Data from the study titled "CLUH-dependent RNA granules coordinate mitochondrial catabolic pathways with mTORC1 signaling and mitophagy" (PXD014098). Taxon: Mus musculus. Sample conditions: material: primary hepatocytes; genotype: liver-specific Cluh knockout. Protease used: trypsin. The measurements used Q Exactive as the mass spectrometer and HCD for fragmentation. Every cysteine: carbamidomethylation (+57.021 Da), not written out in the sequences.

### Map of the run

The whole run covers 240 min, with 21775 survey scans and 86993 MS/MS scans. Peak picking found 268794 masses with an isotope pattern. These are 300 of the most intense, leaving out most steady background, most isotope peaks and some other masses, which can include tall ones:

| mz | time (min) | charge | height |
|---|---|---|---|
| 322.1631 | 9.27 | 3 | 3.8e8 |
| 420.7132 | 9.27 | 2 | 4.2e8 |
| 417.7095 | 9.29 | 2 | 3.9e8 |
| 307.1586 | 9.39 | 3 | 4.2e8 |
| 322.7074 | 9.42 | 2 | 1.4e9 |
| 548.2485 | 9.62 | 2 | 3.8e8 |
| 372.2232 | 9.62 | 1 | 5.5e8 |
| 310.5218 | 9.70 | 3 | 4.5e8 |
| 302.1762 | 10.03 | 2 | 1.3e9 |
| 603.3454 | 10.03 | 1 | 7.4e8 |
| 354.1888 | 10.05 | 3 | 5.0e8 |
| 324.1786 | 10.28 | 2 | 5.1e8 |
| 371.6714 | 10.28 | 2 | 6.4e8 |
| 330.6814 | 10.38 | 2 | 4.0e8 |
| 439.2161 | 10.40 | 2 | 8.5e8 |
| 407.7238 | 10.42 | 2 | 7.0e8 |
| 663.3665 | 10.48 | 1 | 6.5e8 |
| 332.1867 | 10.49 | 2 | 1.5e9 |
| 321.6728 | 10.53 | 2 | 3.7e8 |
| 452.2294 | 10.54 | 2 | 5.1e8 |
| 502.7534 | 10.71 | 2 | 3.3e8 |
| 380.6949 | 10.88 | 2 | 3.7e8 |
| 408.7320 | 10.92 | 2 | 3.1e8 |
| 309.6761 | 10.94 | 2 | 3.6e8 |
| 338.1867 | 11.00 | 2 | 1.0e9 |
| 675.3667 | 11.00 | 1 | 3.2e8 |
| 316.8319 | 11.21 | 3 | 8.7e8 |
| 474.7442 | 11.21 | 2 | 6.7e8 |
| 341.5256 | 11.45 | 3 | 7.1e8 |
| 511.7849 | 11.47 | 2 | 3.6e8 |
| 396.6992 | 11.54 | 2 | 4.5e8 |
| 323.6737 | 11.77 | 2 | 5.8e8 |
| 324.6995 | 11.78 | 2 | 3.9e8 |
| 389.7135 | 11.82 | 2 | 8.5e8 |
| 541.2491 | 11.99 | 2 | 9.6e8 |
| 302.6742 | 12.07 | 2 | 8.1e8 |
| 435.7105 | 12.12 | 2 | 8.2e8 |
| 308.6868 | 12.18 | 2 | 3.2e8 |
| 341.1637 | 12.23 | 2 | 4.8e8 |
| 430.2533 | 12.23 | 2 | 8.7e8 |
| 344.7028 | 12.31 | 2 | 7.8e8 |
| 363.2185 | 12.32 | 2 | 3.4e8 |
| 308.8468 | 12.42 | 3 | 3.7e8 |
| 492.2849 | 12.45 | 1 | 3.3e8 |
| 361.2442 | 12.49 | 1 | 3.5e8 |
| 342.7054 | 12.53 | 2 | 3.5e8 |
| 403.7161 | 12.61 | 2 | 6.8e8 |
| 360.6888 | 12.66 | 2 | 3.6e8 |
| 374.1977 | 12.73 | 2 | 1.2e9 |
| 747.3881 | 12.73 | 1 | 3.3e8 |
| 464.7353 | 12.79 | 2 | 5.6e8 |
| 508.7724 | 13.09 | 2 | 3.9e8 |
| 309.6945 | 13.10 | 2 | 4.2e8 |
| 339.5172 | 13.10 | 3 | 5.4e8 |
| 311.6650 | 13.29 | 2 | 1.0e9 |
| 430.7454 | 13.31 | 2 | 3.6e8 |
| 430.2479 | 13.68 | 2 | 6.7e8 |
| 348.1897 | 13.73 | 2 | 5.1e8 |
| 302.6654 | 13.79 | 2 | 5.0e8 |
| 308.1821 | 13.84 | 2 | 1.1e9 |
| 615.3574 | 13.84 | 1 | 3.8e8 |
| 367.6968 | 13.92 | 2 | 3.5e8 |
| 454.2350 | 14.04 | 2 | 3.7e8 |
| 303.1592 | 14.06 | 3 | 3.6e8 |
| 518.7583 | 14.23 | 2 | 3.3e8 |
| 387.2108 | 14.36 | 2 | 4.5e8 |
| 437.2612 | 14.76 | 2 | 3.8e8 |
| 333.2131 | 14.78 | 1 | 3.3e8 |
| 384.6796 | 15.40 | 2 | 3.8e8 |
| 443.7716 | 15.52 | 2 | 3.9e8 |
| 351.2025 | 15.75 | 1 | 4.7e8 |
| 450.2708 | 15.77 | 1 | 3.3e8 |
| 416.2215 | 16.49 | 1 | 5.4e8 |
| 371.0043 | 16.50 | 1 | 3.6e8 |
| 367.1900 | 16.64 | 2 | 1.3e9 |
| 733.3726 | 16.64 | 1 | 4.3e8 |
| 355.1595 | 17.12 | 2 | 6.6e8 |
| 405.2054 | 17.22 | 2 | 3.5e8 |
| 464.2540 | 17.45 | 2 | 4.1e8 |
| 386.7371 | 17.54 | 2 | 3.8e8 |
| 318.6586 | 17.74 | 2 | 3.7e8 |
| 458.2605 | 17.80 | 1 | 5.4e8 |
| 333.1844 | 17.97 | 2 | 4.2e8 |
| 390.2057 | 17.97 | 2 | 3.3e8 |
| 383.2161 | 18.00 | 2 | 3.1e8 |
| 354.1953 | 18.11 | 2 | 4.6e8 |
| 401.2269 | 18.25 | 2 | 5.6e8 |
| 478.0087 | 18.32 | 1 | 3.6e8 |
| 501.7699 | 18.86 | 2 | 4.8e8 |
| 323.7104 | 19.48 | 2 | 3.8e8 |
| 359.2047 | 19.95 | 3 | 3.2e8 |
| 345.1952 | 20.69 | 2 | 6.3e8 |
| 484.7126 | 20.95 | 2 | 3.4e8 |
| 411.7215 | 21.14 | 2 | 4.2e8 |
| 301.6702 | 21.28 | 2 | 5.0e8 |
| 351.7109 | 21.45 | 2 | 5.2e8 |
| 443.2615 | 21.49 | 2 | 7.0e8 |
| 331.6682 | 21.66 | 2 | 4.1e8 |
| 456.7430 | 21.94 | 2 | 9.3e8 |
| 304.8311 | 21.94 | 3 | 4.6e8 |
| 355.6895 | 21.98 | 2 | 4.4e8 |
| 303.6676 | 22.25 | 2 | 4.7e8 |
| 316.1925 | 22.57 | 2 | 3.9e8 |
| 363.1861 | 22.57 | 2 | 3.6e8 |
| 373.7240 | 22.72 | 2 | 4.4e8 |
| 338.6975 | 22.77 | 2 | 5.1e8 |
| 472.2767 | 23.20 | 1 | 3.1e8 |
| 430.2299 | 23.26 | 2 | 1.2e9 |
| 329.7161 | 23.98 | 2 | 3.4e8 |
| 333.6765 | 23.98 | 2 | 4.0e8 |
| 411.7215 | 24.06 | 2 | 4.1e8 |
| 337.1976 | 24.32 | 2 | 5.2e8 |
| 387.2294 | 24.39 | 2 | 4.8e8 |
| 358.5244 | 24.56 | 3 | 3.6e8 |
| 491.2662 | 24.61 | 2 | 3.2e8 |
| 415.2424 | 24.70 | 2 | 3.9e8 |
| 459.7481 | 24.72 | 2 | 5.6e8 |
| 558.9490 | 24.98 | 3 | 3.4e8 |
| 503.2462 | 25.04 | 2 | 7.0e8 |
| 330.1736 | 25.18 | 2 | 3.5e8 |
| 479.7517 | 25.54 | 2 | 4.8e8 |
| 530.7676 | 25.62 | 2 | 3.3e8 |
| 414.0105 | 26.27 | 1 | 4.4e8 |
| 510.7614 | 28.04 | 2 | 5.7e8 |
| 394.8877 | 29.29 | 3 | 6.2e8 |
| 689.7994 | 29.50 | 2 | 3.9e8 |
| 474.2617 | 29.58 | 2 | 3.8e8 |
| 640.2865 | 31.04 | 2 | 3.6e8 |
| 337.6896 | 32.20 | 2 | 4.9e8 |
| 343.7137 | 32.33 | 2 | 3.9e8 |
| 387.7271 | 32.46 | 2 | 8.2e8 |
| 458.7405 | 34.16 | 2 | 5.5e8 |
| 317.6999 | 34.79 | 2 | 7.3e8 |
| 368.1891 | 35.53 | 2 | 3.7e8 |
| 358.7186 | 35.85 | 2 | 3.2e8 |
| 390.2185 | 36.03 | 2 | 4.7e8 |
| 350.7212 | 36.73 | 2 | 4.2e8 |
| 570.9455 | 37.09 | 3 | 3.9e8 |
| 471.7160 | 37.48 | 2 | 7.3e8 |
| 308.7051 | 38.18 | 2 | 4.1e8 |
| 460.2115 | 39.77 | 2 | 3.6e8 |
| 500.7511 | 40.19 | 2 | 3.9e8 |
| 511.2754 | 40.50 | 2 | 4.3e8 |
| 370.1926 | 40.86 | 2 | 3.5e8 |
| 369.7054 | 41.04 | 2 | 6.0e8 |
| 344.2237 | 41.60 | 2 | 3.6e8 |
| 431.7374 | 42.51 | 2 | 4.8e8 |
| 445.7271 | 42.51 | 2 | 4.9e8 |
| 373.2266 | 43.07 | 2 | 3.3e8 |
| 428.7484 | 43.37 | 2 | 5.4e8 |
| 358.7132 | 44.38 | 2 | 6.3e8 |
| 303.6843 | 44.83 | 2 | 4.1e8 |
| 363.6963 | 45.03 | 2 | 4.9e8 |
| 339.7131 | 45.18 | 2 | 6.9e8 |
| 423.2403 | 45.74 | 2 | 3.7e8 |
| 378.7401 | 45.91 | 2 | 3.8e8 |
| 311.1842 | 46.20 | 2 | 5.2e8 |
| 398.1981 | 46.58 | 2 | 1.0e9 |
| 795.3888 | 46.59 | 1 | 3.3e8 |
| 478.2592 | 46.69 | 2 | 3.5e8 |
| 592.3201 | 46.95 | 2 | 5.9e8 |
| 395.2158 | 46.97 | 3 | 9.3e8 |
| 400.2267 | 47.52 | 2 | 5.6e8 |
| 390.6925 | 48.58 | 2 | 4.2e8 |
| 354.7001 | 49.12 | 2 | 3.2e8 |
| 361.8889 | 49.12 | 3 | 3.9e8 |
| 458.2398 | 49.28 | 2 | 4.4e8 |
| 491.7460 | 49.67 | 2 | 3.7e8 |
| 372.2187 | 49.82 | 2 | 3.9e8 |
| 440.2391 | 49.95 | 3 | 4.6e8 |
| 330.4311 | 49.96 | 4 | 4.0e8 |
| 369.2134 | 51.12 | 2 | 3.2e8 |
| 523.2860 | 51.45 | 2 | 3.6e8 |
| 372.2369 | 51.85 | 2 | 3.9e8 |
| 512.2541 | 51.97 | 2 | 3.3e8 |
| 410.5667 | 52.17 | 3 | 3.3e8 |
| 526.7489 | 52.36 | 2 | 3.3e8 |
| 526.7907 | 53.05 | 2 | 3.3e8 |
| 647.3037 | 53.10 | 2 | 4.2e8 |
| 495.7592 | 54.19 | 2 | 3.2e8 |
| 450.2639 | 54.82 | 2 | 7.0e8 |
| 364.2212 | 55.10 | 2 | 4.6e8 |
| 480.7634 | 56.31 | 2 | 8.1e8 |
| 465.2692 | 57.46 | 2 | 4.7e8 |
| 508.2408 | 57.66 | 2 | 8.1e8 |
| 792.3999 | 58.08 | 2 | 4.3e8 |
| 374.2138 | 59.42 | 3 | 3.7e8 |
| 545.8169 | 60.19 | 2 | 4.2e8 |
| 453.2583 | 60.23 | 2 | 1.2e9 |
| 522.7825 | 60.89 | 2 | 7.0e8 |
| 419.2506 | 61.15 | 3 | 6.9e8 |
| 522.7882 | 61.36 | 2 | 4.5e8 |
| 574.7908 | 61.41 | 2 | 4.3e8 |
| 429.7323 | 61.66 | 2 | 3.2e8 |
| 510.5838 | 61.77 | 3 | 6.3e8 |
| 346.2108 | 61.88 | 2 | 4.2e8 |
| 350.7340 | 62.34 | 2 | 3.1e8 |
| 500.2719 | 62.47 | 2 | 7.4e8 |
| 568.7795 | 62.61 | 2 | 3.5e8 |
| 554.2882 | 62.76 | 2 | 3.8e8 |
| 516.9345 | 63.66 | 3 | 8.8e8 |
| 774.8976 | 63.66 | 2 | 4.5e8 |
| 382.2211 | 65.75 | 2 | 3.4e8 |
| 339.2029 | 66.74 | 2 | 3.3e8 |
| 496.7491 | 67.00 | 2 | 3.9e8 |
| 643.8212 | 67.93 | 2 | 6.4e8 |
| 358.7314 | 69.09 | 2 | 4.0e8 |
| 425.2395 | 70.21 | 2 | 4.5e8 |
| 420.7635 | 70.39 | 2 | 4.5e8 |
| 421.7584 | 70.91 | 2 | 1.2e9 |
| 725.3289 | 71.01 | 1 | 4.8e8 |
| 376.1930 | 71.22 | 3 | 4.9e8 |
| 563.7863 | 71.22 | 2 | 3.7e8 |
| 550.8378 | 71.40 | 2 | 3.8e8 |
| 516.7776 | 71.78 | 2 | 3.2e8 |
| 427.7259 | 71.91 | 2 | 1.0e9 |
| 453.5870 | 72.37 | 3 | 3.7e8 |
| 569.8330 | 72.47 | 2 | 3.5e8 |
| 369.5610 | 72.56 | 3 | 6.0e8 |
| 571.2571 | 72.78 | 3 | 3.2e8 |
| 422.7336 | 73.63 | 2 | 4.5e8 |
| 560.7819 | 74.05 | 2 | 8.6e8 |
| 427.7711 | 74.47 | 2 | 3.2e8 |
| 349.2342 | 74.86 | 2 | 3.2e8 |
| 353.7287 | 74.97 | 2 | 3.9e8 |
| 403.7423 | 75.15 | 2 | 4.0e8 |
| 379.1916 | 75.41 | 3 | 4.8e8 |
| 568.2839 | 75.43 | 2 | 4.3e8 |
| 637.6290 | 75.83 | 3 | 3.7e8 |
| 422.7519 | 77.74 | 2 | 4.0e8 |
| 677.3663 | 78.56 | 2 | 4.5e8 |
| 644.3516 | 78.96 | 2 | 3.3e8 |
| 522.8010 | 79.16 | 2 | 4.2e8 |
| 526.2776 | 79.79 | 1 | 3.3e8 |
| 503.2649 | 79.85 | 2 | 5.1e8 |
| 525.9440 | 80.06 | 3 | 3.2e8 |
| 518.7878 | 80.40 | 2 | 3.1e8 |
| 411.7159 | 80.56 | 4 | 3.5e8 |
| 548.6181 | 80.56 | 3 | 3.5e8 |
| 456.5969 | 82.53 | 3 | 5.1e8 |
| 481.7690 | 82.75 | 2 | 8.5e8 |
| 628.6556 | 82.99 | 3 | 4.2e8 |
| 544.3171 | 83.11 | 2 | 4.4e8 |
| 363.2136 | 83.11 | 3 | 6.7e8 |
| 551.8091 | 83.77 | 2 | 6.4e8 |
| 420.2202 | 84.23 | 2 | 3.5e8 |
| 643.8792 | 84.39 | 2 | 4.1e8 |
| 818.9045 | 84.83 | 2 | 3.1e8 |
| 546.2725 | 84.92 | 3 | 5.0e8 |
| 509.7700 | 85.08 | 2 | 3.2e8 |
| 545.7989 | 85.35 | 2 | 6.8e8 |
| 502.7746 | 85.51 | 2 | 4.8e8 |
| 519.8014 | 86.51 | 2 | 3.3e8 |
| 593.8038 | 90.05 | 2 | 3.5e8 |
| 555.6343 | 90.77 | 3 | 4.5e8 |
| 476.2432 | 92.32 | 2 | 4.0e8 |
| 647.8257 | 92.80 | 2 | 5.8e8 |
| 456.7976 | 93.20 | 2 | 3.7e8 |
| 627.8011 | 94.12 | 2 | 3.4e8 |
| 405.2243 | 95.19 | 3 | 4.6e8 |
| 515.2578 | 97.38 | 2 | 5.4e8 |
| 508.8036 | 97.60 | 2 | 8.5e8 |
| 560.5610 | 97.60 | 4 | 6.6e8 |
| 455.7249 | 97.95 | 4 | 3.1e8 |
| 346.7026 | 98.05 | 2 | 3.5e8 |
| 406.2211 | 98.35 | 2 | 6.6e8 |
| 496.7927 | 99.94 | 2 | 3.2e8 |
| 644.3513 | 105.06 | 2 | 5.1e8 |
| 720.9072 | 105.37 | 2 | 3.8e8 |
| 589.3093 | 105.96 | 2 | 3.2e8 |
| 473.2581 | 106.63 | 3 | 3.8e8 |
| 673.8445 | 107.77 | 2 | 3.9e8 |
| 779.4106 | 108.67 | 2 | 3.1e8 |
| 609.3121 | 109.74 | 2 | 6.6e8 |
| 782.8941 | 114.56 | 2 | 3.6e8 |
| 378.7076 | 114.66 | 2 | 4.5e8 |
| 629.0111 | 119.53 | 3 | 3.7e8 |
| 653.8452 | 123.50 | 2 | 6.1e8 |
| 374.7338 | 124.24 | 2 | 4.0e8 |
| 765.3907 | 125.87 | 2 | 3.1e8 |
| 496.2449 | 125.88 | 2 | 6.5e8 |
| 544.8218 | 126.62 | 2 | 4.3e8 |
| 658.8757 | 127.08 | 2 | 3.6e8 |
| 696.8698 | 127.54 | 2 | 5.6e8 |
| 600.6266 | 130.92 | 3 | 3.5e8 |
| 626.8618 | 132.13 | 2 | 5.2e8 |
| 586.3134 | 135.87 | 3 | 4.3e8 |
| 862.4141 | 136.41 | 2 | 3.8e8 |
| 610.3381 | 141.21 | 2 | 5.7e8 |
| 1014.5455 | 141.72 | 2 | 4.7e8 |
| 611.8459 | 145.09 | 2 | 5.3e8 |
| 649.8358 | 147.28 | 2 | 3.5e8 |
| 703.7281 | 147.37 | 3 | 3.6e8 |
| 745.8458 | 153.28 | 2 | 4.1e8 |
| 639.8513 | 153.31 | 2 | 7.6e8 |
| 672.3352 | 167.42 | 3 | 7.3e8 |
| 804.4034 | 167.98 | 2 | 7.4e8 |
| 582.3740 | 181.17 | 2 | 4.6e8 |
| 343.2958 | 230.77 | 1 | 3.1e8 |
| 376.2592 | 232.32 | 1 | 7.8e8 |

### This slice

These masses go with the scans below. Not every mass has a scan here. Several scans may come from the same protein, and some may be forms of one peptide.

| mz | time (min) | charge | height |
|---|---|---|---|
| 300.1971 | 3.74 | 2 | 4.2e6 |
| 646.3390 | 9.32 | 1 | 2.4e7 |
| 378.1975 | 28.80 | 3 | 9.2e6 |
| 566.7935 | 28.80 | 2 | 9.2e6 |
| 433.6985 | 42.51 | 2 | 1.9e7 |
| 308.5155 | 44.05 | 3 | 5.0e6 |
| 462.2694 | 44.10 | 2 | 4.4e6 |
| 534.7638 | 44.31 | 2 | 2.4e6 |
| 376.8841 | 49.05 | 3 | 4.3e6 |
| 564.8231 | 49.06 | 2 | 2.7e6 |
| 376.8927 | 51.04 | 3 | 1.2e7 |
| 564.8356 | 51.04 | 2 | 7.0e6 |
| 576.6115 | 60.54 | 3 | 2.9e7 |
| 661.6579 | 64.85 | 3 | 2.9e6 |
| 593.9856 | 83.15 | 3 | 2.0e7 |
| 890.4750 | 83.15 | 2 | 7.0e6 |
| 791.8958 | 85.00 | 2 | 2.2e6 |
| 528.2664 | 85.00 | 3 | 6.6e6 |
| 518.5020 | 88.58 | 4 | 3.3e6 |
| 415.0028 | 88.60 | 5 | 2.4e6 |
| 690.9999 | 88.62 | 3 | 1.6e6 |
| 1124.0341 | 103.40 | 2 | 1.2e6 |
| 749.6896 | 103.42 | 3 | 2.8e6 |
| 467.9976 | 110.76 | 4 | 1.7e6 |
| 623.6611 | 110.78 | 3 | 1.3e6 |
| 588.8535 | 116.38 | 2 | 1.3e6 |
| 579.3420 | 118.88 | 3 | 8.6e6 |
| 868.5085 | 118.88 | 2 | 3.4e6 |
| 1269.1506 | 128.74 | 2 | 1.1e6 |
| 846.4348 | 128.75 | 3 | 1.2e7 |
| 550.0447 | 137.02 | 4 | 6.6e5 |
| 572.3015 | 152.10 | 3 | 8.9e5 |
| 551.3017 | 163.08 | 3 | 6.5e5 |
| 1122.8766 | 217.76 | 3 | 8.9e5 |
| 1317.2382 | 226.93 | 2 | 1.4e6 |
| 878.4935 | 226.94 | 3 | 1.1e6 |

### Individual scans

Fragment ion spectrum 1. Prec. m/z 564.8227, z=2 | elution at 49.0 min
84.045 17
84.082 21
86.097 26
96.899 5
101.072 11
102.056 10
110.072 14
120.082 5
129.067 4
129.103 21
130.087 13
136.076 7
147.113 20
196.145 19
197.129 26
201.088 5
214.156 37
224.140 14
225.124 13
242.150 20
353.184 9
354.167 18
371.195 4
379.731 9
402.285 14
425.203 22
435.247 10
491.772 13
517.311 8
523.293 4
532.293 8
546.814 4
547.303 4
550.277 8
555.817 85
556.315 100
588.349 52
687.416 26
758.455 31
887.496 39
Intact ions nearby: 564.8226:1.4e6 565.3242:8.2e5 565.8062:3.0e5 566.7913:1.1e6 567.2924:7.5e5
Marked peaks: y1 +K (147.113); y3 +RV (402.285); y4 +D (517.311); y5 +A (588.349); y6 +V (687.416); y7 +A (758.455); y7^2+ (379.731); y8 +E (887.496); b2 +QL (242.150); b3 +E (371.195); b9^2+ (491.772); y1-H2O (129.103); y1-NH3 (130.087); y8-H2O^2+ (435.247); b2-H2O (224.140); b2-NH3 (225.124); b3-H2O (353.184); b3-NH3 (354.167); b4-NH3 (425.203); b5-H2O (523.293); a1 (101.072); a2 (214.156); precursor-H2O^2+ (555.817); precursor-NH3^2+ (556.315); EA internal (201.088); imm(E-H2O) (84.045); imm(K-NH3) (84.082); imm(L/I) (86.097); imm(E) (102.056)
Sequence: QLEAVADRVK
Est. probability: 0.99
From: Ubiquinone biosynthesis monooxygenase COQ6, mitochondrial (Coq6, Q8R1S0)

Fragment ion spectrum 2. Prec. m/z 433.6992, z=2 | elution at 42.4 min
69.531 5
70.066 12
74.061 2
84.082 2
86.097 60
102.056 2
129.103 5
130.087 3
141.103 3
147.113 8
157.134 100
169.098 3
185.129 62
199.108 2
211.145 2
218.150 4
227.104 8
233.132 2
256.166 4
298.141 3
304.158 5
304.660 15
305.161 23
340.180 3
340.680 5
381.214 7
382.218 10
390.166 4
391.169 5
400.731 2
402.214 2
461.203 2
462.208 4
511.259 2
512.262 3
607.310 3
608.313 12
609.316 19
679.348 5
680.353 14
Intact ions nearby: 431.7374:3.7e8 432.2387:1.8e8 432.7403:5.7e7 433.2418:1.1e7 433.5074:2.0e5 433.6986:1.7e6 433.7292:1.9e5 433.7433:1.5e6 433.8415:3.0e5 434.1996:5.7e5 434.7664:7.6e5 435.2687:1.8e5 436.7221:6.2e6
Marked peaks: y1 +K (147.113); y4 +NYS (511.259); b2 +EP (227.104); y1-H2O (129.103); y1-NH3 (130.087); a1 (102.056); a2 (199.108); imm(P) (70.066); imm(K-NH3) (84.082)
Sequence: EPENYSK
Est. probability: 0.40
From: DNA-dependent metalloprotease SPRTN (Sprtn, G3X912), if the peptide is right

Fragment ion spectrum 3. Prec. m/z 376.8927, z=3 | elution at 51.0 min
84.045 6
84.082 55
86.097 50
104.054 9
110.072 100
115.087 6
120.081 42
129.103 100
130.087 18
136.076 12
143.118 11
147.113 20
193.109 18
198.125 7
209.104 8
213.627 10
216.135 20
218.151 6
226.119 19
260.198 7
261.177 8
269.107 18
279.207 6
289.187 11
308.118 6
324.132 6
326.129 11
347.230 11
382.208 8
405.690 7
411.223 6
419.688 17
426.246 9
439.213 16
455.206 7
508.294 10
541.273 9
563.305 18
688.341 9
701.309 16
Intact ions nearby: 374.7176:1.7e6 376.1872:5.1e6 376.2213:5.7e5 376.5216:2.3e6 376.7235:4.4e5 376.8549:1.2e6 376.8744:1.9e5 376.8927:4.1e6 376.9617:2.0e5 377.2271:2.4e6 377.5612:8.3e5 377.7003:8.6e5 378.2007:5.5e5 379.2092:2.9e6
Marked peaks: y2 +KL (260.198); y3 +S (347.230); y5 +SE (563.305); y9^2+ (508.294); imm(E-H2O) (84.045); imm(K-NH3) (84.082); imm(L/I) (86.097)
Sequence: LKPQVSESKL
Est. probability: 0.90
From: Acyl-coenzyme A thioesterase 8 (Acot8, P58137)
Probably mixed in: HMGLFDHAAK (3+), giving y1 (147.113); y2 (218.151); b2 (269.107); y3 (289.187); b3 (326.129); y4 (426.246); b4 (439.213); y5 (541.273); y6 (688.341); b6 (701.309)

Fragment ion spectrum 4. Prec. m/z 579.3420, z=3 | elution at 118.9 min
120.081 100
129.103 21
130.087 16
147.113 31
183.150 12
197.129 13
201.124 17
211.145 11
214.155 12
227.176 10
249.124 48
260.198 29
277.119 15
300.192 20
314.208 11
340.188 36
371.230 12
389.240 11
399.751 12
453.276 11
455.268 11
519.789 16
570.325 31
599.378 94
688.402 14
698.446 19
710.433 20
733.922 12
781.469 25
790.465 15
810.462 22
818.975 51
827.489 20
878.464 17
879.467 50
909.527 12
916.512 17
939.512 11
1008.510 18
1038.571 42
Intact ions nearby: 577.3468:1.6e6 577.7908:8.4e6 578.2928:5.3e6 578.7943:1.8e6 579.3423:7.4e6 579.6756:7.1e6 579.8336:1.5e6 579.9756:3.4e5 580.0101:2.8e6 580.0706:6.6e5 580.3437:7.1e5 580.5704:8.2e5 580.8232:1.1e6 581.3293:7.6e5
Marked peaks: y1 +K (147.113); y2 +I (260.198); y3 +E (389.240); y5 +PI (599.378); y5^2+ (300.192); y6 +V (698.446); y7 +E (827.489); y13^2+ (733.922); y14^2+ +L (790.465); y15^2+ +G (818.975); b7 (710.433); b8 +A (781.469); b9 +Q (909.527); b9^2+ (455.268); b10 +E (1038.571); b10^2+ (519.789); y1-NH3 (130.087); y3-H2O (371.230); y7-NH3 (810.462); a2 (129.103); PI-CO internal (183.150); VP internal (197.129); PI internal (211.145); PIE internal (340.188)
Sequence: VGLNRVAAQEVPIEIK
Est. probability: 0.99
From: Acyl-coenzyme A thioesterase 8 (Acot8, P58137)

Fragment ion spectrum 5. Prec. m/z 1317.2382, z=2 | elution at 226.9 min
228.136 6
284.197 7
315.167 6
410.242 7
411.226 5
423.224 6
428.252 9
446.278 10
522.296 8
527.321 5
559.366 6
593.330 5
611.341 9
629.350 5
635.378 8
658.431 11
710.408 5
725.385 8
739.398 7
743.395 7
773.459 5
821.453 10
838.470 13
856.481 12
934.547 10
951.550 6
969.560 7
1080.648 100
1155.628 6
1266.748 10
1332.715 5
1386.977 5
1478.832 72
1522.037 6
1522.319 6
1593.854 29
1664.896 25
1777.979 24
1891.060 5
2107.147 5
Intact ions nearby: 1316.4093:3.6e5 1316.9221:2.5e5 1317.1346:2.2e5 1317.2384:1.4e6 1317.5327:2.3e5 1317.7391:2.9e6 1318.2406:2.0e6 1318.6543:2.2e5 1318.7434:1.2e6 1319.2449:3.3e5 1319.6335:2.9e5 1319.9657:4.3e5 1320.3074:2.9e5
Marked peaks: y3 +WIK (446.278); y4 +L (559.366); y5 +V (658.431); y6 +D (773.459); y9 +PPI (1080.648); y11 +SV (1266.748); y13 +PD (1478.832); y14 +D (1593.854); y15 +A (1664.896); y16 +L (1777.979); y17 +I (1891.060); y19 +DT (2107.147); b2 +VQ (228.136); b3 +S (315.167); b4 +L (428.252); b5 +V (527.321); b7 +DT (743.395); b8 +I (856.481); b9 +L (969.560); b11 +AD (1155.628); b4-H2O (410.242); b4-NH3 (411.226); b7-H2O (725.385); b8-H2O (838.470); b9-H2O (951.550); PPID internal (423.224); PPIDV internal (522.296); PPIDVL internal (635.378)
Sequence: VQSLVDTILADPDSVPPIDVLWIK
Est. probability: 0.90
From: Sulfiredoxin-1 (Srxn1, Q9D975)

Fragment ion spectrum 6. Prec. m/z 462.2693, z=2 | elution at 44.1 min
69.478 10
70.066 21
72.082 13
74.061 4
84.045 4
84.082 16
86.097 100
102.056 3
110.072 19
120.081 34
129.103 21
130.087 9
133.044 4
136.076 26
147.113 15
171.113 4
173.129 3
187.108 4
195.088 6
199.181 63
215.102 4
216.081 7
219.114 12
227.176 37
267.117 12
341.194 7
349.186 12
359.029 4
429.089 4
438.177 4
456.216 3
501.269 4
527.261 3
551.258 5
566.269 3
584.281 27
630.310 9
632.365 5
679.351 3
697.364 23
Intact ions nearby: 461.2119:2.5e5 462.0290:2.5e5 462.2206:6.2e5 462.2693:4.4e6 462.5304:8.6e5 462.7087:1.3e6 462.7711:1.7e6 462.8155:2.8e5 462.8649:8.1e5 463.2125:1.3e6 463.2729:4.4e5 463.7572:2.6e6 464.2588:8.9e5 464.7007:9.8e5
Marked peaks: y1 +K (147.113); y3 +GH (341.194); y5 +AD (527.261); y6 +G (584.281); y7 +I (697.364); y7^2+ (349.186); b2 +LL (227.176); y1-H2O (129.103); y1-NH3 (130.087); y6-H2O (566.269); y7-H2O (679.351); a2 (199.181); IG internal (171.113); GH internal (195.088); imm(K-NH3) (84.082); imm(L/I) (86.097); imm(H) (110.072)
Sequence: LLIGADGHK
Est. probability: 0.99
From: Ubiquinone biosynthesis monooxygenase COQ6, mitochondrial (Coq6, Q8R1S0)

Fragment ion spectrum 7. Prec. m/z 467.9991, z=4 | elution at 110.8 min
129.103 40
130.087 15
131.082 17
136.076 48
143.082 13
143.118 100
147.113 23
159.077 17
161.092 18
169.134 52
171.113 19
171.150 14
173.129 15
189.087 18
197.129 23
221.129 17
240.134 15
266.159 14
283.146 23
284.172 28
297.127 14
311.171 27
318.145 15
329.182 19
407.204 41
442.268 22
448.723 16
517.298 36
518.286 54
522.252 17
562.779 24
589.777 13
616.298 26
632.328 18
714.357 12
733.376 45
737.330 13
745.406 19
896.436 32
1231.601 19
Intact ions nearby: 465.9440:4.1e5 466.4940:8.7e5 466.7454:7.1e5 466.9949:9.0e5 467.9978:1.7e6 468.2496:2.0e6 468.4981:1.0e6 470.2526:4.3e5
Marked peaks: y1 +K (147.113); y2 +H (284.172); y4 +PH (518.286); y6 +SQ (733.376); y7 +Y (896.436); y7^2+ (448.723); y8^2+ +F (522.252); y10^2+ +ST (616.298); y12^2+ +PV (714.357); b2 +GL (171.113); b4 +SA (329.182); b5 +I (442.268); y1-H2O (129.103); y1-NH3 (130.087); y2-H2O (266.159); b3-H2O (240.134); b4-H2O (311.171); a2 (143.118); SA-CO internal (131.082); SA internal (159.077); ST-CO internal (161.092); PV-CO internal (169.134); ST internal (189.087); PV internal (197.129); imm(Y) (136.076)
Sequence: GLSAIPVSTFYSQPHHK
Est. probability: 0.99
From: Kynurenine--oxoglutarate transaminase 1 (Kyat1, Q8BTY1)

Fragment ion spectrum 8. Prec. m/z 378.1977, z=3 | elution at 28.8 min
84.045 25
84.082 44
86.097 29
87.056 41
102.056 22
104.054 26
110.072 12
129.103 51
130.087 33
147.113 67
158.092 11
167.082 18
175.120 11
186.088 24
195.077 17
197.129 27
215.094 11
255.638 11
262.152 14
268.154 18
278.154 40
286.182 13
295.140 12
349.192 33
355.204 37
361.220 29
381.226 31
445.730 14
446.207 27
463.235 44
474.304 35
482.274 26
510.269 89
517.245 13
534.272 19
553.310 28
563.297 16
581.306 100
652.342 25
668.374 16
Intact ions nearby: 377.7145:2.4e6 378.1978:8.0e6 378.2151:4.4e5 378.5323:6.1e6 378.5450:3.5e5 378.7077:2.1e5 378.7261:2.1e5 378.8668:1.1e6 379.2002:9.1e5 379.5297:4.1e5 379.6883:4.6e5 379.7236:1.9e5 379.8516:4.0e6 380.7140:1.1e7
Marked peaks: y1 +K (147.113); y2 +M (278.154); y3 +A (349.192); y4 +N (463.235); y5 +A (534.272); y8^2+ +REA (445.730); y1-H2O (129.103); y1-NH3 (130.087); y4-NH3 (446.207); y5-NH3 (517.245); b3-H2O (381.226); b4-H2O (510.269); b4-H2O^2+ (255.638); b5-H2O (581.306); b6-H2O (652.342); a1 (102.056); AN-CO internal (158.092); AN internal (186.088); imm(E-H2O) (84.045); imm(K-NH3) (84.082); imm(L/I) (86.097); imm(N) (87.056); imm(M) (104.054)
Sequence: EIREAANAMK
Est. probability: 0.99
From: Long-chain-fatty-acid--CoA ligase 4 (Acsl4, Q9QUJ7)

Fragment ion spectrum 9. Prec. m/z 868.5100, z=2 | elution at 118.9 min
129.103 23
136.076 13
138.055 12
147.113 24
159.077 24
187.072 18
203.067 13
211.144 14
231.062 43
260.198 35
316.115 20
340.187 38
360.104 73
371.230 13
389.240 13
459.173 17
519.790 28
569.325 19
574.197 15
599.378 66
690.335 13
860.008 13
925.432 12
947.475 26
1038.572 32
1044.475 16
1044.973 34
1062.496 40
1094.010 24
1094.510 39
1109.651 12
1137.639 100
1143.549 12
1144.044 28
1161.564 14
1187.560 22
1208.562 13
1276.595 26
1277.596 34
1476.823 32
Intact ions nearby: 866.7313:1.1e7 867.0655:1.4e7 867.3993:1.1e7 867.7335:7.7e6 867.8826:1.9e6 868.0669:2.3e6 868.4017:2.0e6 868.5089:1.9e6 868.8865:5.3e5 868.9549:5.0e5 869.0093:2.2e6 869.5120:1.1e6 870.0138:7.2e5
Same neutral mass as scan 4, in a different charge state and at about the same time. Shared peaks include scan 4's b10, b10^2+, y1, y2, y3 and y5.
Marked peaks: y1 +K (147.113); y2 +I (260.198); y3 +E (389.240); y5 +PI (599.378); b10 (1038.572); b10^2+ (519.790); b11 +V (1137.639); b11^2+ (569.325); b14 +PIE (1476.823); y3-H2O (371.230); a2 (129.103); a11 (1109.651); PIE internal (340.187)
Sequence: VGLNRVAAQEVPIEIK
Est. probability: 0.90
From: Acyl-coenzyme A thioesterase 8 (Acot8, P58137)

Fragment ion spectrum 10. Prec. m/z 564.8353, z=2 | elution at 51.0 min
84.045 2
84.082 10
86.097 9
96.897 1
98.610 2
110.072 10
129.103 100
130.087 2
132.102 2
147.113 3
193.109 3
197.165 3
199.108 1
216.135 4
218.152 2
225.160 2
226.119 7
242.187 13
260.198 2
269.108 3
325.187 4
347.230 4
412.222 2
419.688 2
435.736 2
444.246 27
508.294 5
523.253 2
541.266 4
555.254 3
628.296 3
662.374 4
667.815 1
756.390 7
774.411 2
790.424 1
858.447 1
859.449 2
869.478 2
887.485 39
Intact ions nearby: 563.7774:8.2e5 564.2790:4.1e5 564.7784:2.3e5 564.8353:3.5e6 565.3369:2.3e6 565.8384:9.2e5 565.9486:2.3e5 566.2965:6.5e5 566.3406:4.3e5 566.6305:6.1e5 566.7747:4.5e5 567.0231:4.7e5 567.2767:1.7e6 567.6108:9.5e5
Same neutral mass as scan 3, in a different charge state and at about the same time. Recurring here: that scan's y2, y3 and y9^2+.
Marked peaks: y1 +L (132.102); y2 +K (260.198); y3 +S (347.230); y6 +VSE (662.374); y8 +PQ (887.485); y8^2+ (444.246); y9^2+ +K (508.294); b2 +LK (242.187); b8 (869.478); y8-NH3^2+ (435.736); b2-NH3 (225.160); PQV internal (325.187); PQVS internal (412.222); PQVSE internal (541.266); PQVSES internal (628.296); imm(E-H2O) (84.045); imm(K-NH3) (84.082); imm(L/I) (86.097)
Sequence: LKPQVSESKL
Est. probability: 0.99
From: Acyl-coenzyme A thioesterase 8 (Acot8, P58137)

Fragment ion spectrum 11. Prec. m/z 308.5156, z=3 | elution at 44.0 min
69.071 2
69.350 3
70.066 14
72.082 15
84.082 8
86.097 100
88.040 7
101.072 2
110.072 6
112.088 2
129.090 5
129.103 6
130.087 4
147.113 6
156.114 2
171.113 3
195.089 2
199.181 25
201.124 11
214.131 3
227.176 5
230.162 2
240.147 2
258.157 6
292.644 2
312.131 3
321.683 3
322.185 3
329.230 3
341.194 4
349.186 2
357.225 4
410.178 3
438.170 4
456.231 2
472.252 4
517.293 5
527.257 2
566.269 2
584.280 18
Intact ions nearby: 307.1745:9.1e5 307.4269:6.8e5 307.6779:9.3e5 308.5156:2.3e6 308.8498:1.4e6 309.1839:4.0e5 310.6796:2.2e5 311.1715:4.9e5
The same neutral mass as scan 6, at another charge and at about the same time. The peaks in common include that scan's b2, y1, y3, y5, y6 and y7^2+.
Marked peaks: y1 +K (147.113); y3 +GH (341.194); y5 +AD (527.257); y6 +G (584.280); y6^2+ (292.644); y7^2+ +I (349.186); b2 +LL (227.176); y1-H2O (129.103); y1-NH3 (130.087); y6-H2O (566.269); a2 (199.181); IG internal (171.113); GH internal (195.089); imm(K-NH3) (84.082); imm(L/I) (86.097); imm(D) (88.040); imm(H) (110.072)
Sequence: LLIGADGHK
Est. probability: 0.99
From: Ubiquinone biosynthesis monooxygenase COQ6, mitochondrial (Coq6, Q8R1S0)

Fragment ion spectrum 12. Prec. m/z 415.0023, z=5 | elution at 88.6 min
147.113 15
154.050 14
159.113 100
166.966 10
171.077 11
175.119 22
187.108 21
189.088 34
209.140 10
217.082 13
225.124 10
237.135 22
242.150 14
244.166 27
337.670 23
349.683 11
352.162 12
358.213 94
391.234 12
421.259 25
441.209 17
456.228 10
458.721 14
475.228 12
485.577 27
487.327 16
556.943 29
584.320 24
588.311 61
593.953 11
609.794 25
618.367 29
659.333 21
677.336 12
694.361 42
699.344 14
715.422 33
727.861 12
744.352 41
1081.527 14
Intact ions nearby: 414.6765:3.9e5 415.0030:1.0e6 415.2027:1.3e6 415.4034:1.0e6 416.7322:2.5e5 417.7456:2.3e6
Marked peaks: y1 +R (175.119); y3 +FV (421.259); y4 +Y (584.320); y5 +C (744.352); y6^2+ +H (441.209); y8 +SL (1081.527); y9^2+ +H (609.794); y10^2+ +V (659.333); y11^2+ +H (727.861); y11^3+ (485.577); y13^3+ +DV (556.943); b2 +SV (187.108); a2 (159.113); DVH internal (352.162)
Sequence: SVSEDVHVHSLHCYFVR
Est. probability: 0.99
From: Acyl-coenzyme A thioesterase 8 (Acot8, P58137)

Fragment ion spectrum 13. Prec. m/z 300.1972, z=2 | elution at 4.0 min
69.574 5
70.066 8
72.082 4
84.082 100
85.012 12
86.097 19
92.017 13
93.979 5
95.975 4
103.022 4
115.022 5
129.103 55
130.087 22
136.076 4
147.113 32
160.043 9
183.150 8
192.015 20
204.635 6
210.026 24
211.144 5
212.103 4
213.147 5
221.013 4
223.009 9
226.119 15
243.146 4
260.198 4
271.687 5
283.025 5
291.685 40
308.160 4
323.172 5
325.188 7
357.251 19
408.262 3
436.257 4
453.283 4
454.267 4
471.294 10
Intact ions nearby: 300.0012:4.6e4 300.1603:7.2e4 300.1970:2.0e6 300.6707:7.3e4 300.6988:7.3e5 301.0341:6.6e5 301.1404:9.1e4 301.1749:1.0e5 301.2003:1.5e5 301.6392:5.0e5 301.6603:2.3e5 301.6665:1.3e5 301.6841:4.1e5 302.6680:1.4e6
Marked peaks: none
Sequence: none found

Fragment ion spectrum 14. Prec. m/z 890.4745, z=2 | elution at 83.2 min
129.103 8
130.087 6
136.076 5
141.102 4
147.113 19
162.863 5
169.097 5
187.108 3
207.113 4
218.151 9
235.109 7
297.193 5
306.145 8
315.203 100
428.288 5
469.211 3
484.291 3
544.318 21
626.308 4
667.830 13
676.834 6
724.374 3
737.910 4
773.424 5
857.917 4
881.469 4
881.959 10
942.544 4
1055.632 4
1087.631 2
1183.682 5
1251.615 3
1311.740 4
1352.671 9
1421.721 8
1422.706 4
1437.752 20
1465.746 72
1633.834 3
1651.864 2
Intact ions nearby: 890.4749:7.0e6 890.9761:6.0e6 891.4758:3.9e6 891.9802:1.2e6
Marked peaks: y1 +K (147.113); y2 +A (218.151); y3 +P (315.203); y4 +I (428.288); y8 (942.544); y9 +L (1055.632); y10 +Q (1183.682); y11 +Q (1311.740); y12^2+ +Y (737.910); y13^2+ +A (773.424); b2 +YA (235.109); b3 +A (306.145); b4 +Y (469.211); b10 (1251.615); b10^2+ (626.308); b11 +T (1352.671); b11^2+ (676.834); b12 +I (1465.746); b14 +PA (1633.834); y1-H2O (129.103); y1-NH3 (130.087); y3-H2O (297.193); b11-H2O^2+ (667.830); b12-H2O^2+ (724.374); a2 (207.113); a12 (1437.752); precursor-H2O^2+ (881.469); precursor-NH3^2+ (881.959); PA-CO internal (141.102); PA internal (169.097); imm(Y) (136.076)
Sequence: YAAYQQLQRETIPAK
Est. probability: 0.99
From: Sulfiredoxin-1 (Srxn1, Q9D975)

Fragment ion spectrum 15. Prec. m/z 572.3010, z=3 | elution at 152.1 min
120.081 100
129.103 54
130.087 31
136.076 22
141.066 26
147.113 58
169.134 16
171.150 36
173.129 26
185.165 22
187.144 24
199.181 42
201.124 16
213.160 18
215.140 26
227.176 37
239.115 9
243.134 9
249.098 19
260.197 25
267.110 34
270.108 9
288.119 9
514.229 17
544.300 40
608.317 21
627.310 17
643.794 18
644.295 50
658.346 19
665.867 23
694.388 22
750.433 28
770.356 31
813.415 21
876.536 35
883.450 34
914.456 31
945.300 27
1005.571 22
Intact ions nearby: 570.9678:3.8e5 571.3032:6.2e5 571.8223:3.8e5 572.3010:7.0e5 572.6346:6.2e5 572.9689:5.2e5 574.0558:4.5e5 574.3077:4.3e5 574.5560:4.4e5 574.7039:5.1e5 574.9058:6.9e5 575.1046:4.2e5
Marked peaks: y1 +K (147.113); y4 +HDD (514.229); y5 +L (627.310); y7 +SV (813.415); y8 +T (914.456); y11^2+ +TSL (608.317); b3 +GTE (288.119); y1-H2O (129.103); y1-NH3 (130.087); b2-H2O (141.066); b3-H2O (270.108)
Sequence: GTELVTSLTSVLHDDK
Est. probability: 0.90
From: Cytochrome P450 2C55 (Cyp2c55, Q9D816)

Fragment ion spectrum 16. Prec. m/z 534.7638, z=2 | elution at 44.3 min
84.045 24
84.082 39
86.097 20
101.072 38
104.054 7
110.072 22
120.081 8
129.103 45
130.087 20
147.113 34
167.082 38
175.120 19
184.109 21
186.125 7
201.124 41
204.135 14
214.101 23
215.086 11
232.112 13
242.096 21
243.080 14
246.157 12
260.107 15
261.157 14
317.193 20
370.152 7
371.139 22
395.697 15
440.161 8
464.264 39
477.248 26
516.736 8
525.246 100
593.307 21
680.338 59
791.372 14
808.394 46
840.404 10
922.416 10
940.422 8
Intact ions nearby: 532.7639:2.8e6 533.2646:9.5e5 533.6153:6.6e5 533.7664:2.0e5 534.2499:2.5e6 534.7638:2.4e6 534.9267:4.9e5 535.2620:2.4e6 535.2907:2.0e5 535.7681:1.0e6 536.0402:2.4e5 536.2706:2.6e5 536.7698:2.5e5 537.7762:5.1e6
Marked peaks: y1 +K (147.113); y2 +G (204.135); y3 +G (261.157); y7 (840.404); y8^2+ +I (477.248); b8 (922.416); y1-H2O (129.103); y1-NH3 (130.087); y2-H2O (186.125); a2 (201.124); imm(E-H2O) (84.045); imm(K-NH3) (84.082); imm(L/I) (86.097); imm(M) (104.054)
Sequence: DIERMYGGK
Est. probability: 0.99
From: Long-chain-fatty-acid--CoA ligase 4 (Acsl4, Q9QUJ7)
Probably mixed in: QMQSEFAAR (2+), giving y1 (175.120); y2 (246.157); b2 (260.107); y3 (317.193); y4 (464.264); y5 (593.307); y6 (680.338); y7 (808.394)

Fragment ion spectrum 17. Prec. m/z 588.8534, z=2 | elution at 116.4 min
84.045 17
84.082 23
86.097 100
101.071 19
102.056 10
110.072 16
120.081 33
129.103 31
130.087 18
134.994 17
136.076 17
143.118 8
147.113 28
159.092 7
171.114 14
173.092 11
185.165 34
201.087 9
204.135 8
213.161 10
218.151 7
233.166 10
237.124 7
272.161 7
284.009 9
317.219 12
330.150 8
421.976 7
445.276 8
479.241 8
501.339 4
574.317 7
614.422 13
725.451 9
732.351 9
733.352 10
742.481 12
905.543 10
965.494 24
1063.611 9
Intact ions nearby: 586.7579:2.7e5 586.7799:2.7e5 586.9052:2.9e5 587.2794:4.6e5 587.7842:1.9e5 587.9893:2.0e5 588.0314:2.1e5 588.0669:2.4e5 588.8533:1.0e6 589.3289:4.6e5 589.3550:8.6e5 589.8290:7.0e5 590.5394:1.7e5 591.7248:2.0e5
Marked peaks: y1 +K (147.113); y2 +A (218.151); y3 +V (317.219); y5 +AI (501.339); y6 +L (614.422); y7 +Q (742.481); y8 +Y (905.543); y10 +GT (1063.611); b2 +IG (171.114); b3 +T (272.161); y1-H2O (129.103); y1-NH3 (130.087); y7-NH3 (725.451); a2 (143.118); IV-CO internal (185.165); IV internal (213.161); imm(Q-NH3) (84.045); imm(K-NH3) (84.082); imm(L/I) (86.097); imm(Q) (101.071); imm(Y) (136.076)
Sequence: IGTYQLAIVAK
Est. probability: 0.99
From: Methylthioribose-1-phosphate isomerase (Mri1, Q9CQT1)

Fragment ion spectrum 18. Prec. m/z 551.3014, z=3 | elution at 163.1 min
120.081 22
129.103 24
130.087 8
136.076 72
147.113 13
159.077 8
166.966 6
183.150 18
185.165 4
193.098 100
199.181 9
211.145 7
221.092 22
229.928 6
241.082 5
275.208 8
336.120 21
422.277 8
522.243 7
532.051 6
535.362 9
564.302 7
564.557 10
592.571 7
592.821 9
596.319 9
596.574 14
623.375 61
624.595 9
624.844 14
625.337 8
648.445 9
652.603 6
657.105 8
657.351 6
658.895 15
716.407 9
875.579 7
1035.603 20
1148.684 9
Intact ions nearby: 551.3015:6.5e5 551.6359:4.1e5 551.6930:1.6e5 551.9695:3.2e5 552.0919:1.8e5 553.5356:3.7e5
Marked peaks: y1 +K (147.113); y2 +K (275.208); y3 +F (422.277); y4 +L (535.362); y5 +I (648.445); y7 +NL (875.579); y8 +C (1035.603); y9 +L (1148.684); y10^2+ +P (623.375); y11^2+ +A (658.895); y12^2+ +D (716.407); b2 +GY (221.092); b3 +D (336.120); y1-H2O (129.103); y1-NH3 (130.087); a2 (193.098); PL-CO internal (183.150); PL internal (211.145); imm(F) (120.081); imm(Y) (136.076)
Sequence: GYDAPLCNLILFKK
Est. probability: 0.99
From: Long-chain-fatty-acid--CoA ligase 4 (Acsl4, Q9QUJ7)

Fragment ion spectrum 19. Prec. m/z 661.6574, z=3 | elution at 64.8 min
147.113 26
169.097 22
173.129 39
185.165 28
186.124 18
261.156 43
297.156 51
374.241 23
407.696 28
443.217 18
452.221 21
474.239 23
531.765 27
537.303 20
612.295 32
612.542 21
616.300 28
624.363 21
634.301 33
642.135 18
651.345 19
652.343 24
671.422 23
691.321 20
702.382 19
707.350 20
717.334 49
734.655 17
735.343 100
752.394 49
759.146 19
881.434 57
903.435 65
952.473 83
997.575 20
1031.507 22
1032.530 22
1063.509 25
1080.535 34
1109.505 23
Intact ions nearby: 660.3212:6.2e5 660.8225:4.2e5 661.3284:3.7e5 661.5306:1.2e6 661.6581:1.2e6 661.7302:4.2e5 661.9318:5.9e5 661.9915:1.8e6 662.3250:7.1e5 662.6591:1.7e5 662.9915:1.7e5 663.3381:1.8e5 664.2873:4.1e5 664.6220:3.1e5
Marked peaks: y1 +K (147.113); y2 +N (261.156); y3 +L (374.241); y4 +Y (537.303); y5 +N (651.345); y6 +T (752.394); y7 +E (881.434); y8 +A (952.473); y9 +Q (1080.535); b5 (634.301); b6 +T (735.343); b8 +PA (903.435); b8^2+ (452.221); y9-NH3 (1063.509); y9-H2O^2+ (531.765); b6-H2O (717.334); b7-H2O^2+ (407.696); b8-H2O^2+ (443.217); a6 (707.350); PA internal (169.097); PAQ internal (297.156)
Sequence: EYRGQTPAQAETNYLNK
Est. probability: 0.99
From: Band 4.1-like protein 5 (Epb41l5, Q8BGS1)

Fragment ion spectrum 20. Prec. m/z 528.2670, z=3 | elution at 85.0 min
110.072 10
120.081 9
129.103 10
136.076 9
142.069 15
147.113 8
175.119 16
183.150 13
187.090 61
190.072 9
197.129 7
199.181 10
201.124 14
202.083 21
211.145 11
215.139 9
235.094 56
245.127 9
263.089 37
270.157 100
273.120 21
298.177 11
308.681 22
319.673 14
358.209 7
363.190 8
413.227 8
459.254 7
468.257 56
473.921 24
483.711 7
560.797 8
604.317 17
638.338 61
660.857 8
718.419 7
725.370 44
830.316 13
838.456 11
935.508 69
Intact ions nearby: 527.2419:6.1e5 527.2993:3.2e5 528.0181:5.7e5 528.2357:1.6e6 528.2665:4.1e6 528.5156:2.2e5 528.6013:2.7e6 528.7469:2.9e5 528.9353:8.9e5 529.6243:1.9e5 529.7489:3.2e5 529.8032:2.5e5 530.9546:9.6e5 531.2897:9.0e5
Marked peaks: y1 +R (175.119); y3 +TH (413.227); y5 +PQ (638.338); y5^2+ (319.673); y6 +S (725.370); y6^2+ (363.190); y7 +L (838.456); y8 +P (935.508); y8^2+ (468.257); y11^2+ +GGA (560.797); y12^2+ +S (604.317); y13^2+ +L (660.857); b2 +MM (263.089); y8-H2O^2+ (459.254); a2 (235.094); PL-CO internal (183.150); LS internal (201.124); SGG internal (202.083); PL internal (211.145); SGGA internal (273.120); PLS internal (298.177); imm(H) (110.072)
Sequence: MMLSGGAPLSPQTHR
Est. probability: 0.99
From: Long-chain-fatty-acid--CoA ligase 4 (Acsl4, Q9QUJ7)

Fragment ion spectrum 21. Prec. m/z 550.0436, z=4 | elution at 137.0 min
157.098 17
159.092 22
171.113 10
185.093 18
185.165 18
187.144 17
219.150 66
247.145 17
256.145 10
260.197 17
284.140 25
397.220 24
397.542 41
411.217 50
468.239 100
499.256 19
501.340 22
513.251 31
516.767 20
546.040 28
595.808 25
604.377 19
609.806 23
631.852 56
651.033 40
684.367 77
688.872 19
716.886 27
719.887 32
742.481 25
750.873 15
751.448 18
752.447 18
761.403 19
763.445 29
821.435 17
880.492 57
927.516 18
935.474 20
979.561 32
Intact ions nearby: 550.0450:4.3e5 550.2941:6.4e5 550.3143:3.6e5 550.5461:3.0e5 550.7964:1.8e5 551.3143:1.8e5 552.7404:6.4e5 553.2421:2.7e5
Marked peaks: y5 (604.377); y6 +F (751.448); y7 +E (880.492); y8 +V (979.561); y10^2+ +PW (631.852); y11^2+ +N (688.872); b6 (684.367); b7 +H (821.435); b7^2+ (411.217); b8 +N (935.474); b8^2+ (468.239); b9^2+ +P (516.767); b10^2+ +W (609.806); GI internal (171.113); PW-CO internal (256.145); PW internal (284.140); imm(W) (159.092)
Sequence: RLEGIDHNPWVEFTRLSK
Est. probability: 0.90
From: Kynurenine--oxoglutarate transaminase 1 (Kyat1, Q8BTY1)

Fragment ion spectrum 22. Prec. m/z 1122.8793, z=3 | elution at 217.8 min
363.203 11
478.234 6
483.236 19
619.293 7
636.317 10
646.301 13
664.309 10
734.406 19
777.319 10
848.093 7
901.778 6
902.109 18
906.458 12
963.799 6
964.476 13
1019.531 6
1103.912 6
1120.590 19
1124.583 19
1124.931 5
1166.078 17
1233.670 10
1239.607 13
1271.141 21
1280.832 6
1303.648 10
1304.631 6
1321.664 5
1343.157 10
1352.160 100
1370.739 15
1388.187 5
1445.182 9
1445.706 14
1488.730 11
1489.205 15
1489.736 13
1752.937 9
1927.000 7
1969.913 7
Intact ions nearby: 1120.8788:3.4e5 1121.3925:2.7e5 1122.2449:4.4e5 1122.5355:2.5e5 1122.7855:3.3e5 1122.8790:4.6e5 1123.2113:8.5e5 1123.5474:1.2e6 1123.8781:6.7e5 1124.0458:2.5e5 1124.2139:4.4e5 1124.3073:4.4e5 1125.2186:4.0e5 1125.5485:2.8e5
Marked peaks: y7 (734.406); y9 +GD (906.458); y10 +L (1019.531); y11 +T (1120.590); y12 +I (1233.670); y13 +H (1370.739); y16 +PWV (1752.937); y18 +SS (1927.000); y22^2+ (1166.078); y23^2+ +F (1239.607); y25^2+ +GA (1303.648); y26^2+ +P (1352.160); y27^2+ +W (1445.182); y28^2+ +S (1488.730); b5 (478.234); b6 +W (664.309); y26-H2O^2+ (1343.157); b6-H2O (646.301); a6 (636.317)
Sequence: AVGYSWPGAFSMADSSPWVHITLGDGSTLQTK
Est. probability: 0.90
From: Ubiquinone biosynthesis monooxygenase COQ6, mitochondrial (Coq6, Q8R1S0)

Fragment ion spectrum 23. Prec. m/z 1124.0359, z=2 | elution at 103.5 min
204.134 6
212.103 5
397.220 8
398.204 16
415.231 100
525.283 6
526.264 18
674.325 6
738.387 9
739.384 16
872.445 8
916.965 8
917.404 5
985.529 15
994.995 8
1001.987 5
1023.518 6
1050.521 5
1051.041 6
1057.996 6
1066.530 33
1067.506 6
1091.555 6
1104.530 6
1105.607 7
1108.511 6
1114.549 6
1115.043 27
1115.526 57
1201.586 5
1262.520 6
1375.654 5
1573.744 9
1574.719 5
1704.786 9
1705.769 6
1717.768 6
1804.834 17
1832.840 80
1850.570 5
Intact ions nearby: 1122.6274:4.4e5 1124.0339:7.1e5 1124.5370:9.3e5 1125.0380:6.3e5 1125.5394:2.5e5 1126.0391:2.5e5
Marked peaks: y2 +GK (204.134); y4 +PN (415.231); y6 +MQ (674.325); y8 +NE (917.404); y11 +SEE (1262.520); y19^2+ (1066.530); b8 (872.445); b9 +L (985.529); b11 +SE (1201.586); b14 +ENE (1573.744); b15 +M (1704.786); b16 +Q (1832.840); y4-H2O (397.220); y4-NH3 (398.204); y5-NH3 (526.264); y19-NH3^2+ (1057.996); a16 (1804.834); precursor-H2O^2+ (1115.043); precursor-NH3^2+ (1115.526); PN internal (212.103)
Sequence: DSLGTREILSEENEMQPNGK
Est. probability: 0.90
From: Long-chain-fatty-acid--CoA ligase 4 (Acsl4, Q9QUJ7)

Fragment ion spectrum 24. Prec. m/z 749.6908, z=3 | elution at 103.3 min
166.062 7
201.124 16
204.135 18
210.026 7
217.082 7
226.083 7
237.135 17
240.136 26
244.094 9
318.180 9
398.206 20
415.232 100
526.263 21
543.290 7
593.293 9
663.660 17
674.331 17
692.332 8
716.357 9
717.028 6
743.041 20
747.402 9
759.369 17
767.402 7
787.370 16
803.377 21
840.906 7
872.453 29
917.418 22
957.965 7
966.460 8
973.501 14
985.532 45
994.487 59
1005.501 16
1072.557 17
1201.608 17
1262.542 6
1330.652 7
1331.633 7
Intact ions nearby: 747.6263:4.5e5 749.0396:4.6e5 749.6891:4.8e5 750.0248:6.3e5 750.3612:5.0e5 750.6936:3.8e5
Same neutral mass as scan 23, at another charge and at about the same time. Recurring here: that scan's b8, b9, b11, y2, y4, y6, y8 and y11.
Marked peaks: y2 +GK (204.135); y3 +N (318.180); y4 +P (415.232); y5 +Q (543.290); y6 +M (674.331); y7 +E (803.377); y8 +N (917.418); y11 +SEE (1262.542); y17^2+ (966.460); b7 (759.369); b8 +I (872.453); b9 +L (985.532); b10 +S (1072.557); b11 +E (1201.608); b12 +E (1330.652); b14^2+ +NE (787.370); y4-NH3 (398.206); y5-NH3 (526.263); y17-NH3^2+ (957.965); SL internal (201.124); SE internal (217.082); EN-H2O internal (226.083); EN internal (244.094)
Sequence: DSLGTREILSEENEMQPNGK
Est. probability: 0.99
From: Long-chain-fatty-acid--CoA ligase 4 (Acsl4, Q9QUJ7)

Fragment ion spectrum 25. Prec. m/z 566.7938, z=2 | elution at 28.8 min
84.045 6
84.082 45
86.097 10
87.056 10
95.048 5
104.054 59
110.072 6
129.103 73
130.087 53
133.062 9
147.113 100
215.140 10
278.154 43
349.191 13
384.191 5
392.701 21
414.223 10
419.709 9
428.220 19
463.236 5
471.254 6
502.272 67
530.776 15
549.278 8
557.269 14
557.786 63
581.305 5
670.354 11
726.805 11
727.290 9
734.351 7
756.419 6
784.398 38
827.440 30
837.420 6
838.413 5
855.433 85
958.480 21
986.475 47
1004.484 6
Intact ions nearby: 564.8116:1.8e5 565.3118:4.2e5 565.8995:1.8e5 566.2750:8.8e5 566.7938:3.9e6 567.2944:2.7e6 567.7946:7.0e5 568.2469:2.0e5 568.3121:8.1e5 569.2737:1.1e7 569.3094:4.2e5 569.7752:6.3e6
The same neutral mass as scan 8, in a different charge state and at about the same time. Shared peaks include scan 8's y1, y2, y3 and y4.
Marked peaks: y1 +K (147.113); y2 +M (278.154); y3 +A (349.191); y4 +N (463.236); y7 +EAA (734.351); y9^2+ +IR (502.272); b6 (670.354); b7 +N (784.398); b7^2+ (392.701); b8 +A (855.433); b8^2+ (428.220); b9 +M (986.475); y1-H2O (129.103); y1-NH3 (130.087); b5-H2O (581.305); b7-NH3^2+ (384.191); b8-H2O (837.420); b8-NH3 (838.413); b8-NH3^2+ (419.709); a2 (215.140); a8 (827.440); a9 (958.480); precursor-H2O^2+ (557.786); imm(E-H2O) (84.045); imm(K-NH3) (84.082); imm(L/I) (86.097); imm(N) (87.056); imm(M) (104.054)
Sequence: EIREAANAMK
Est. probability: 0.99
From: Long-chain-fatty-acid--CoA ligase 4 (Acsl4, Q9QUJ7)

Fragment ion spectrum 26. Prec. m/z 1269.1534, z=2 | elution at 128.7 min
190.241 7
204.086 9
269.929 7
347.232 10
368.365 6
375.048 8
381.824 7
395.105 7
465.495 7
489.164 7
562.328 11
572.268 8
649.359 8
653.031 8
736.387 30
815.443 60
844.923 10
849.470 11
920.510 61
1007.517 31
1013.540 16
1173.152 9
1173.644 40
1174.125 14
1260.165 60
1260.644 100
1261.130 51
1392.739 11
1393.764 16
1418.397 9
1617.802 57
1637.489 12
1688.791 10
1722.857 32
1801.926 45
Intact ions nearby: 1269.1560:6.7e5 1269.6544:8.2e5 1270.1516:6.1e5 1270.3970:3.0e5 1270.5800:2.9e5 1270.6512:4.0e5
Marked peaks: y3 +SLK (347.232); y5 +NT (562.328); y6 +S (649.359); y7 +S (736.387); y8 +L (849.470); y9 +A (920.510); y17 (1722.857); b7 (815.443); b15 (1617.802); b16^2+ +A (844.923); b17 +L (1801.926); precursor-H2O^2+ (1260.165); precursor-NH3^2+ (1260.644)
Sequence: VLFRPSDATNSSNLDALSSNTSLK
Est. probability: 0.90
From: ER membrane protein complex subunit 5 (Mmgt1, Q8K273)

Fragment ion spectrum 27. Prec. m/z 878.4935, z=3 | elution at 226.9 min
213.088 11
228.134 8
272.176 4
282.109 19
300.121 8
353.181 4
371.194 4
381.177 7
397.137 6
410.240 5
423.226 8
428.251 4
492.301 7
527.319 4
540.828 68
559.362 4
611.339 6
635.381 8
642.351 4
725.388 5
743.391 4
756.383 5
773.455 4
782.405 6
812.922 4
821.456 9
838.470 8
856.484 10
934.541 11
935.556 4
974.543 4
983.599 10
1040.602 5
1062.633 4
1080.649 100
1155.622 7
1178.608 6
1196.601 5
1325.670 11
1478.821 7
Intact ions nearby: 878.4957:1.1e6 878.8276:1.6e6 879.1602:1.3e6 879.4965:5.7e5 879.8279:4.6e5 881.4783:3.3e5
Same neutral mass as scan 5, at another charge and at about the same time. Shared peaks include scan 5's b5, b7, b8, b11, y4, y6, y9 and y13.
Marked peaks: y4 (559.362); y6 +DV (773.455); y8 +PI (983.599); y8^2+ (492.301); y9 +P (1080.649); y9^2+ (540.828); y13 (1478.821); b2 +VQ (228.134); b4 +SL (428.251); b5 +V (527.319); b6 +D (642.351); b7 +T (743.391); b8 +I (856.484); b10 +LA (1040.602); b11 +D (1155.622); y9-H2O (1062.633); b4-H2O (410.240); b7-H2O (725.388); b8-H2O (838.470); DP internal (213.088); PDS-H2O internal (282.109); PDS internal (300.121); PPID internal (423.226); PPIDVL internal (635.381)
Sequence: VQSLVDTILADPDSVPPIDVLWIK
Est. probability: 0.90
From: Sulfiredoxin-1 (Srxn1, Q9D975)

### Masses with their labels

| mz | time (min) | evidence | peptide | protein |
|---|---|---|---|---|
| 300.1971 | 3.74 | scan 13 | unlabelled | - |
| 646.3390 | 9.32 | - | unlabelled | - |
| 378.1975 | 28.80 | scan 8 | EIREAANAMK | Acsl4 |
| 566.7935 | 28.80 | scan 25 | EIREAANAMK | Acsl4 |
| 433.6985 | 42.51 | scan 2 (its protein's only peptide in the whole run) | EPENYSK (only a guess) | Sprtn, if the peptide is right (rests on one peptide) |
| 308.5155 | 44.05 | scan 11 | LLIGADGHK | Coq6 |
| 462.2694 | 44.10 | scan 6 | LLIGADGHK | Coq6 |
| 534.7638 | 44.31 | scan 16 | DIERMYGGK | Acsl4 |
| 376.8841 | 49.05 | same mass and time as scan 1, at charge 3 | QLEAVADRVK | Coq6 |
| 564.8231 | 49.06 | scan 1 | QLEAVADRVK | Coq6 |
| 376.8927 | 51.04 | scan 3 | LKPQVSESKL | Acot8 |
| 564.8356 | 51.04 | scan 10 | LKPQVSESKL | Acot8 |
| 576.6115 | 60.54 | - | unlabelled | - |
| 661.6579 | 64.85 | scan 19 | EYRGQTPAQAETNYLNK | Epb41l5 |
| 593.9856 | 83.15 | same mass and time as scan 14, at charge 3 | YAAYQQLQRETIPAK | Srxn1 |
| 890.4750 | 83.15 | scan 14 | YAAYQQLQRETIPAK | Srxn1 |
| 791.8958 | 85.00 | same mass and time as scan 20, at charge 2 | MMLSGGAPLSPQTHR | Acsl4 |
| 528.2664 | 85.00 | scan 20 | MMLSGGAPLSPQTHR | Acsl4 |
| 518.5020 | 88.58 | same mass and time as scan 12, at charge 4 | SVSEDVHVHSLHCYFVR | Acot8 |
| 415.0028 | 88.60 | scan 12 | SVSEDVHVHSLHCYFVR | Acot8 |
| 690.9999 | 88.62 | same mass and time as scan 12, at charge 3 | SVSEDVHVHSLHCYFVR | Acot8 |
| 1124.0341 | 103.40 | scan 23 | DSLGTREILSEENEMQPNGK | Acsl4 |
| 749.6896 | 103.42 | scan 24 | DSLGTREILSEENEMQPNGK | Acsl4 |
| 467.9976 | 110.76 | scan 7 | GLSAIPVSTFYSQPHHK | Kyat1 |
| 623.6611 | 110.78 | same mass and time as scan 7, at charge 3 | GLSAIPVSTFYSQPHHK | Kyat1 |
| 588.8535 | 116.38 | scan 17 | IGTYQLAIVAK | Mri1 |
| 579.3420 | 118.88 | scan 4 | VGLNRVAAQEVPIEIK | Acot8 |
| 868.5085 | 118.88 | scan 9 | VGLNRVAAQEVPIEIK | Acot8 |
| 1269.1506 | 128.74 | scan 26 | VLFRPSDATNSSNLDALSSNTSLK | Mmgt1 |
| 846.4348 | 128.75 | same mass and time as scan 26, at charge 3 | VLFRPSDATNSSNLDALSSNTSLK | Mmgt1 |
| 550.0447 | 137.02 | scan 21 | RLEGIDHNPWVEFTRLSK | Kyat1 |
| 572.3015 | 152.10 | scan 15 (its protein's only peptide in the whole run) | GTELVTSLTSVLHDDK | Cyp2c55 (rests on one peptide) |
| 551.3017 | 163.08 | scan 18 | GYDAPLCNLILFKK | Acsl4 |
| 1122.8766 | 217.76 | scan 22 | AVGYSWPGAFSMADSSPWVHITLGDGSTLQTK | Coq6 |
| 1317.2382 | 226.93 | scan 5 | VQSLVDTILADPDSVPPIDVLWIK | Srxn1 |
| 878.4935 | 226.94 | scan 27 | VQSLVDTILADPDSVPPIDVLWIK | Srxn1 |

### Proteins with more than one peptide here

- Scans 1, 6, 11 and 22: 3 peptides of Ubiquinone biosynthesis monooxygenase COQ6, mitochondrial (Coq6, Q8R1S0). These scans cover residues 163-172 and 179-219 of its 476 residues.
- Scans 3, 4, 9, 10 and 12: 3 peptides of Acyl-coenzyme A thioesterase 8 (Acot8, P58137). These scans cover residues 71-87, 174-189 and 311-320 of its 320 residues.
- Scans 5, 14 and 27: 2 peptides of Sulfiredoxin-1 (Srxn1, Q9D975). These scans cover residues 61-84 and 101-115 of its 136 residues.
- Scans 7 and 21: 2 peptides of Kynurenine--oxoglutarate transaminase 1 (Kyat1, Q8BTY1). These scans cover residues 9-26 and 375-391 of its 424 residues.
- Scans 8, 16, 18, 20, 23, 24 and 25: 5 peptides of Long-chain-fatty-acid--CoA ligase 4 (Acsl4, Q9QUJ7). These scans cover residues 94-113, 414-427, 438-452, 652-661 and 703-711 of its 711 residues.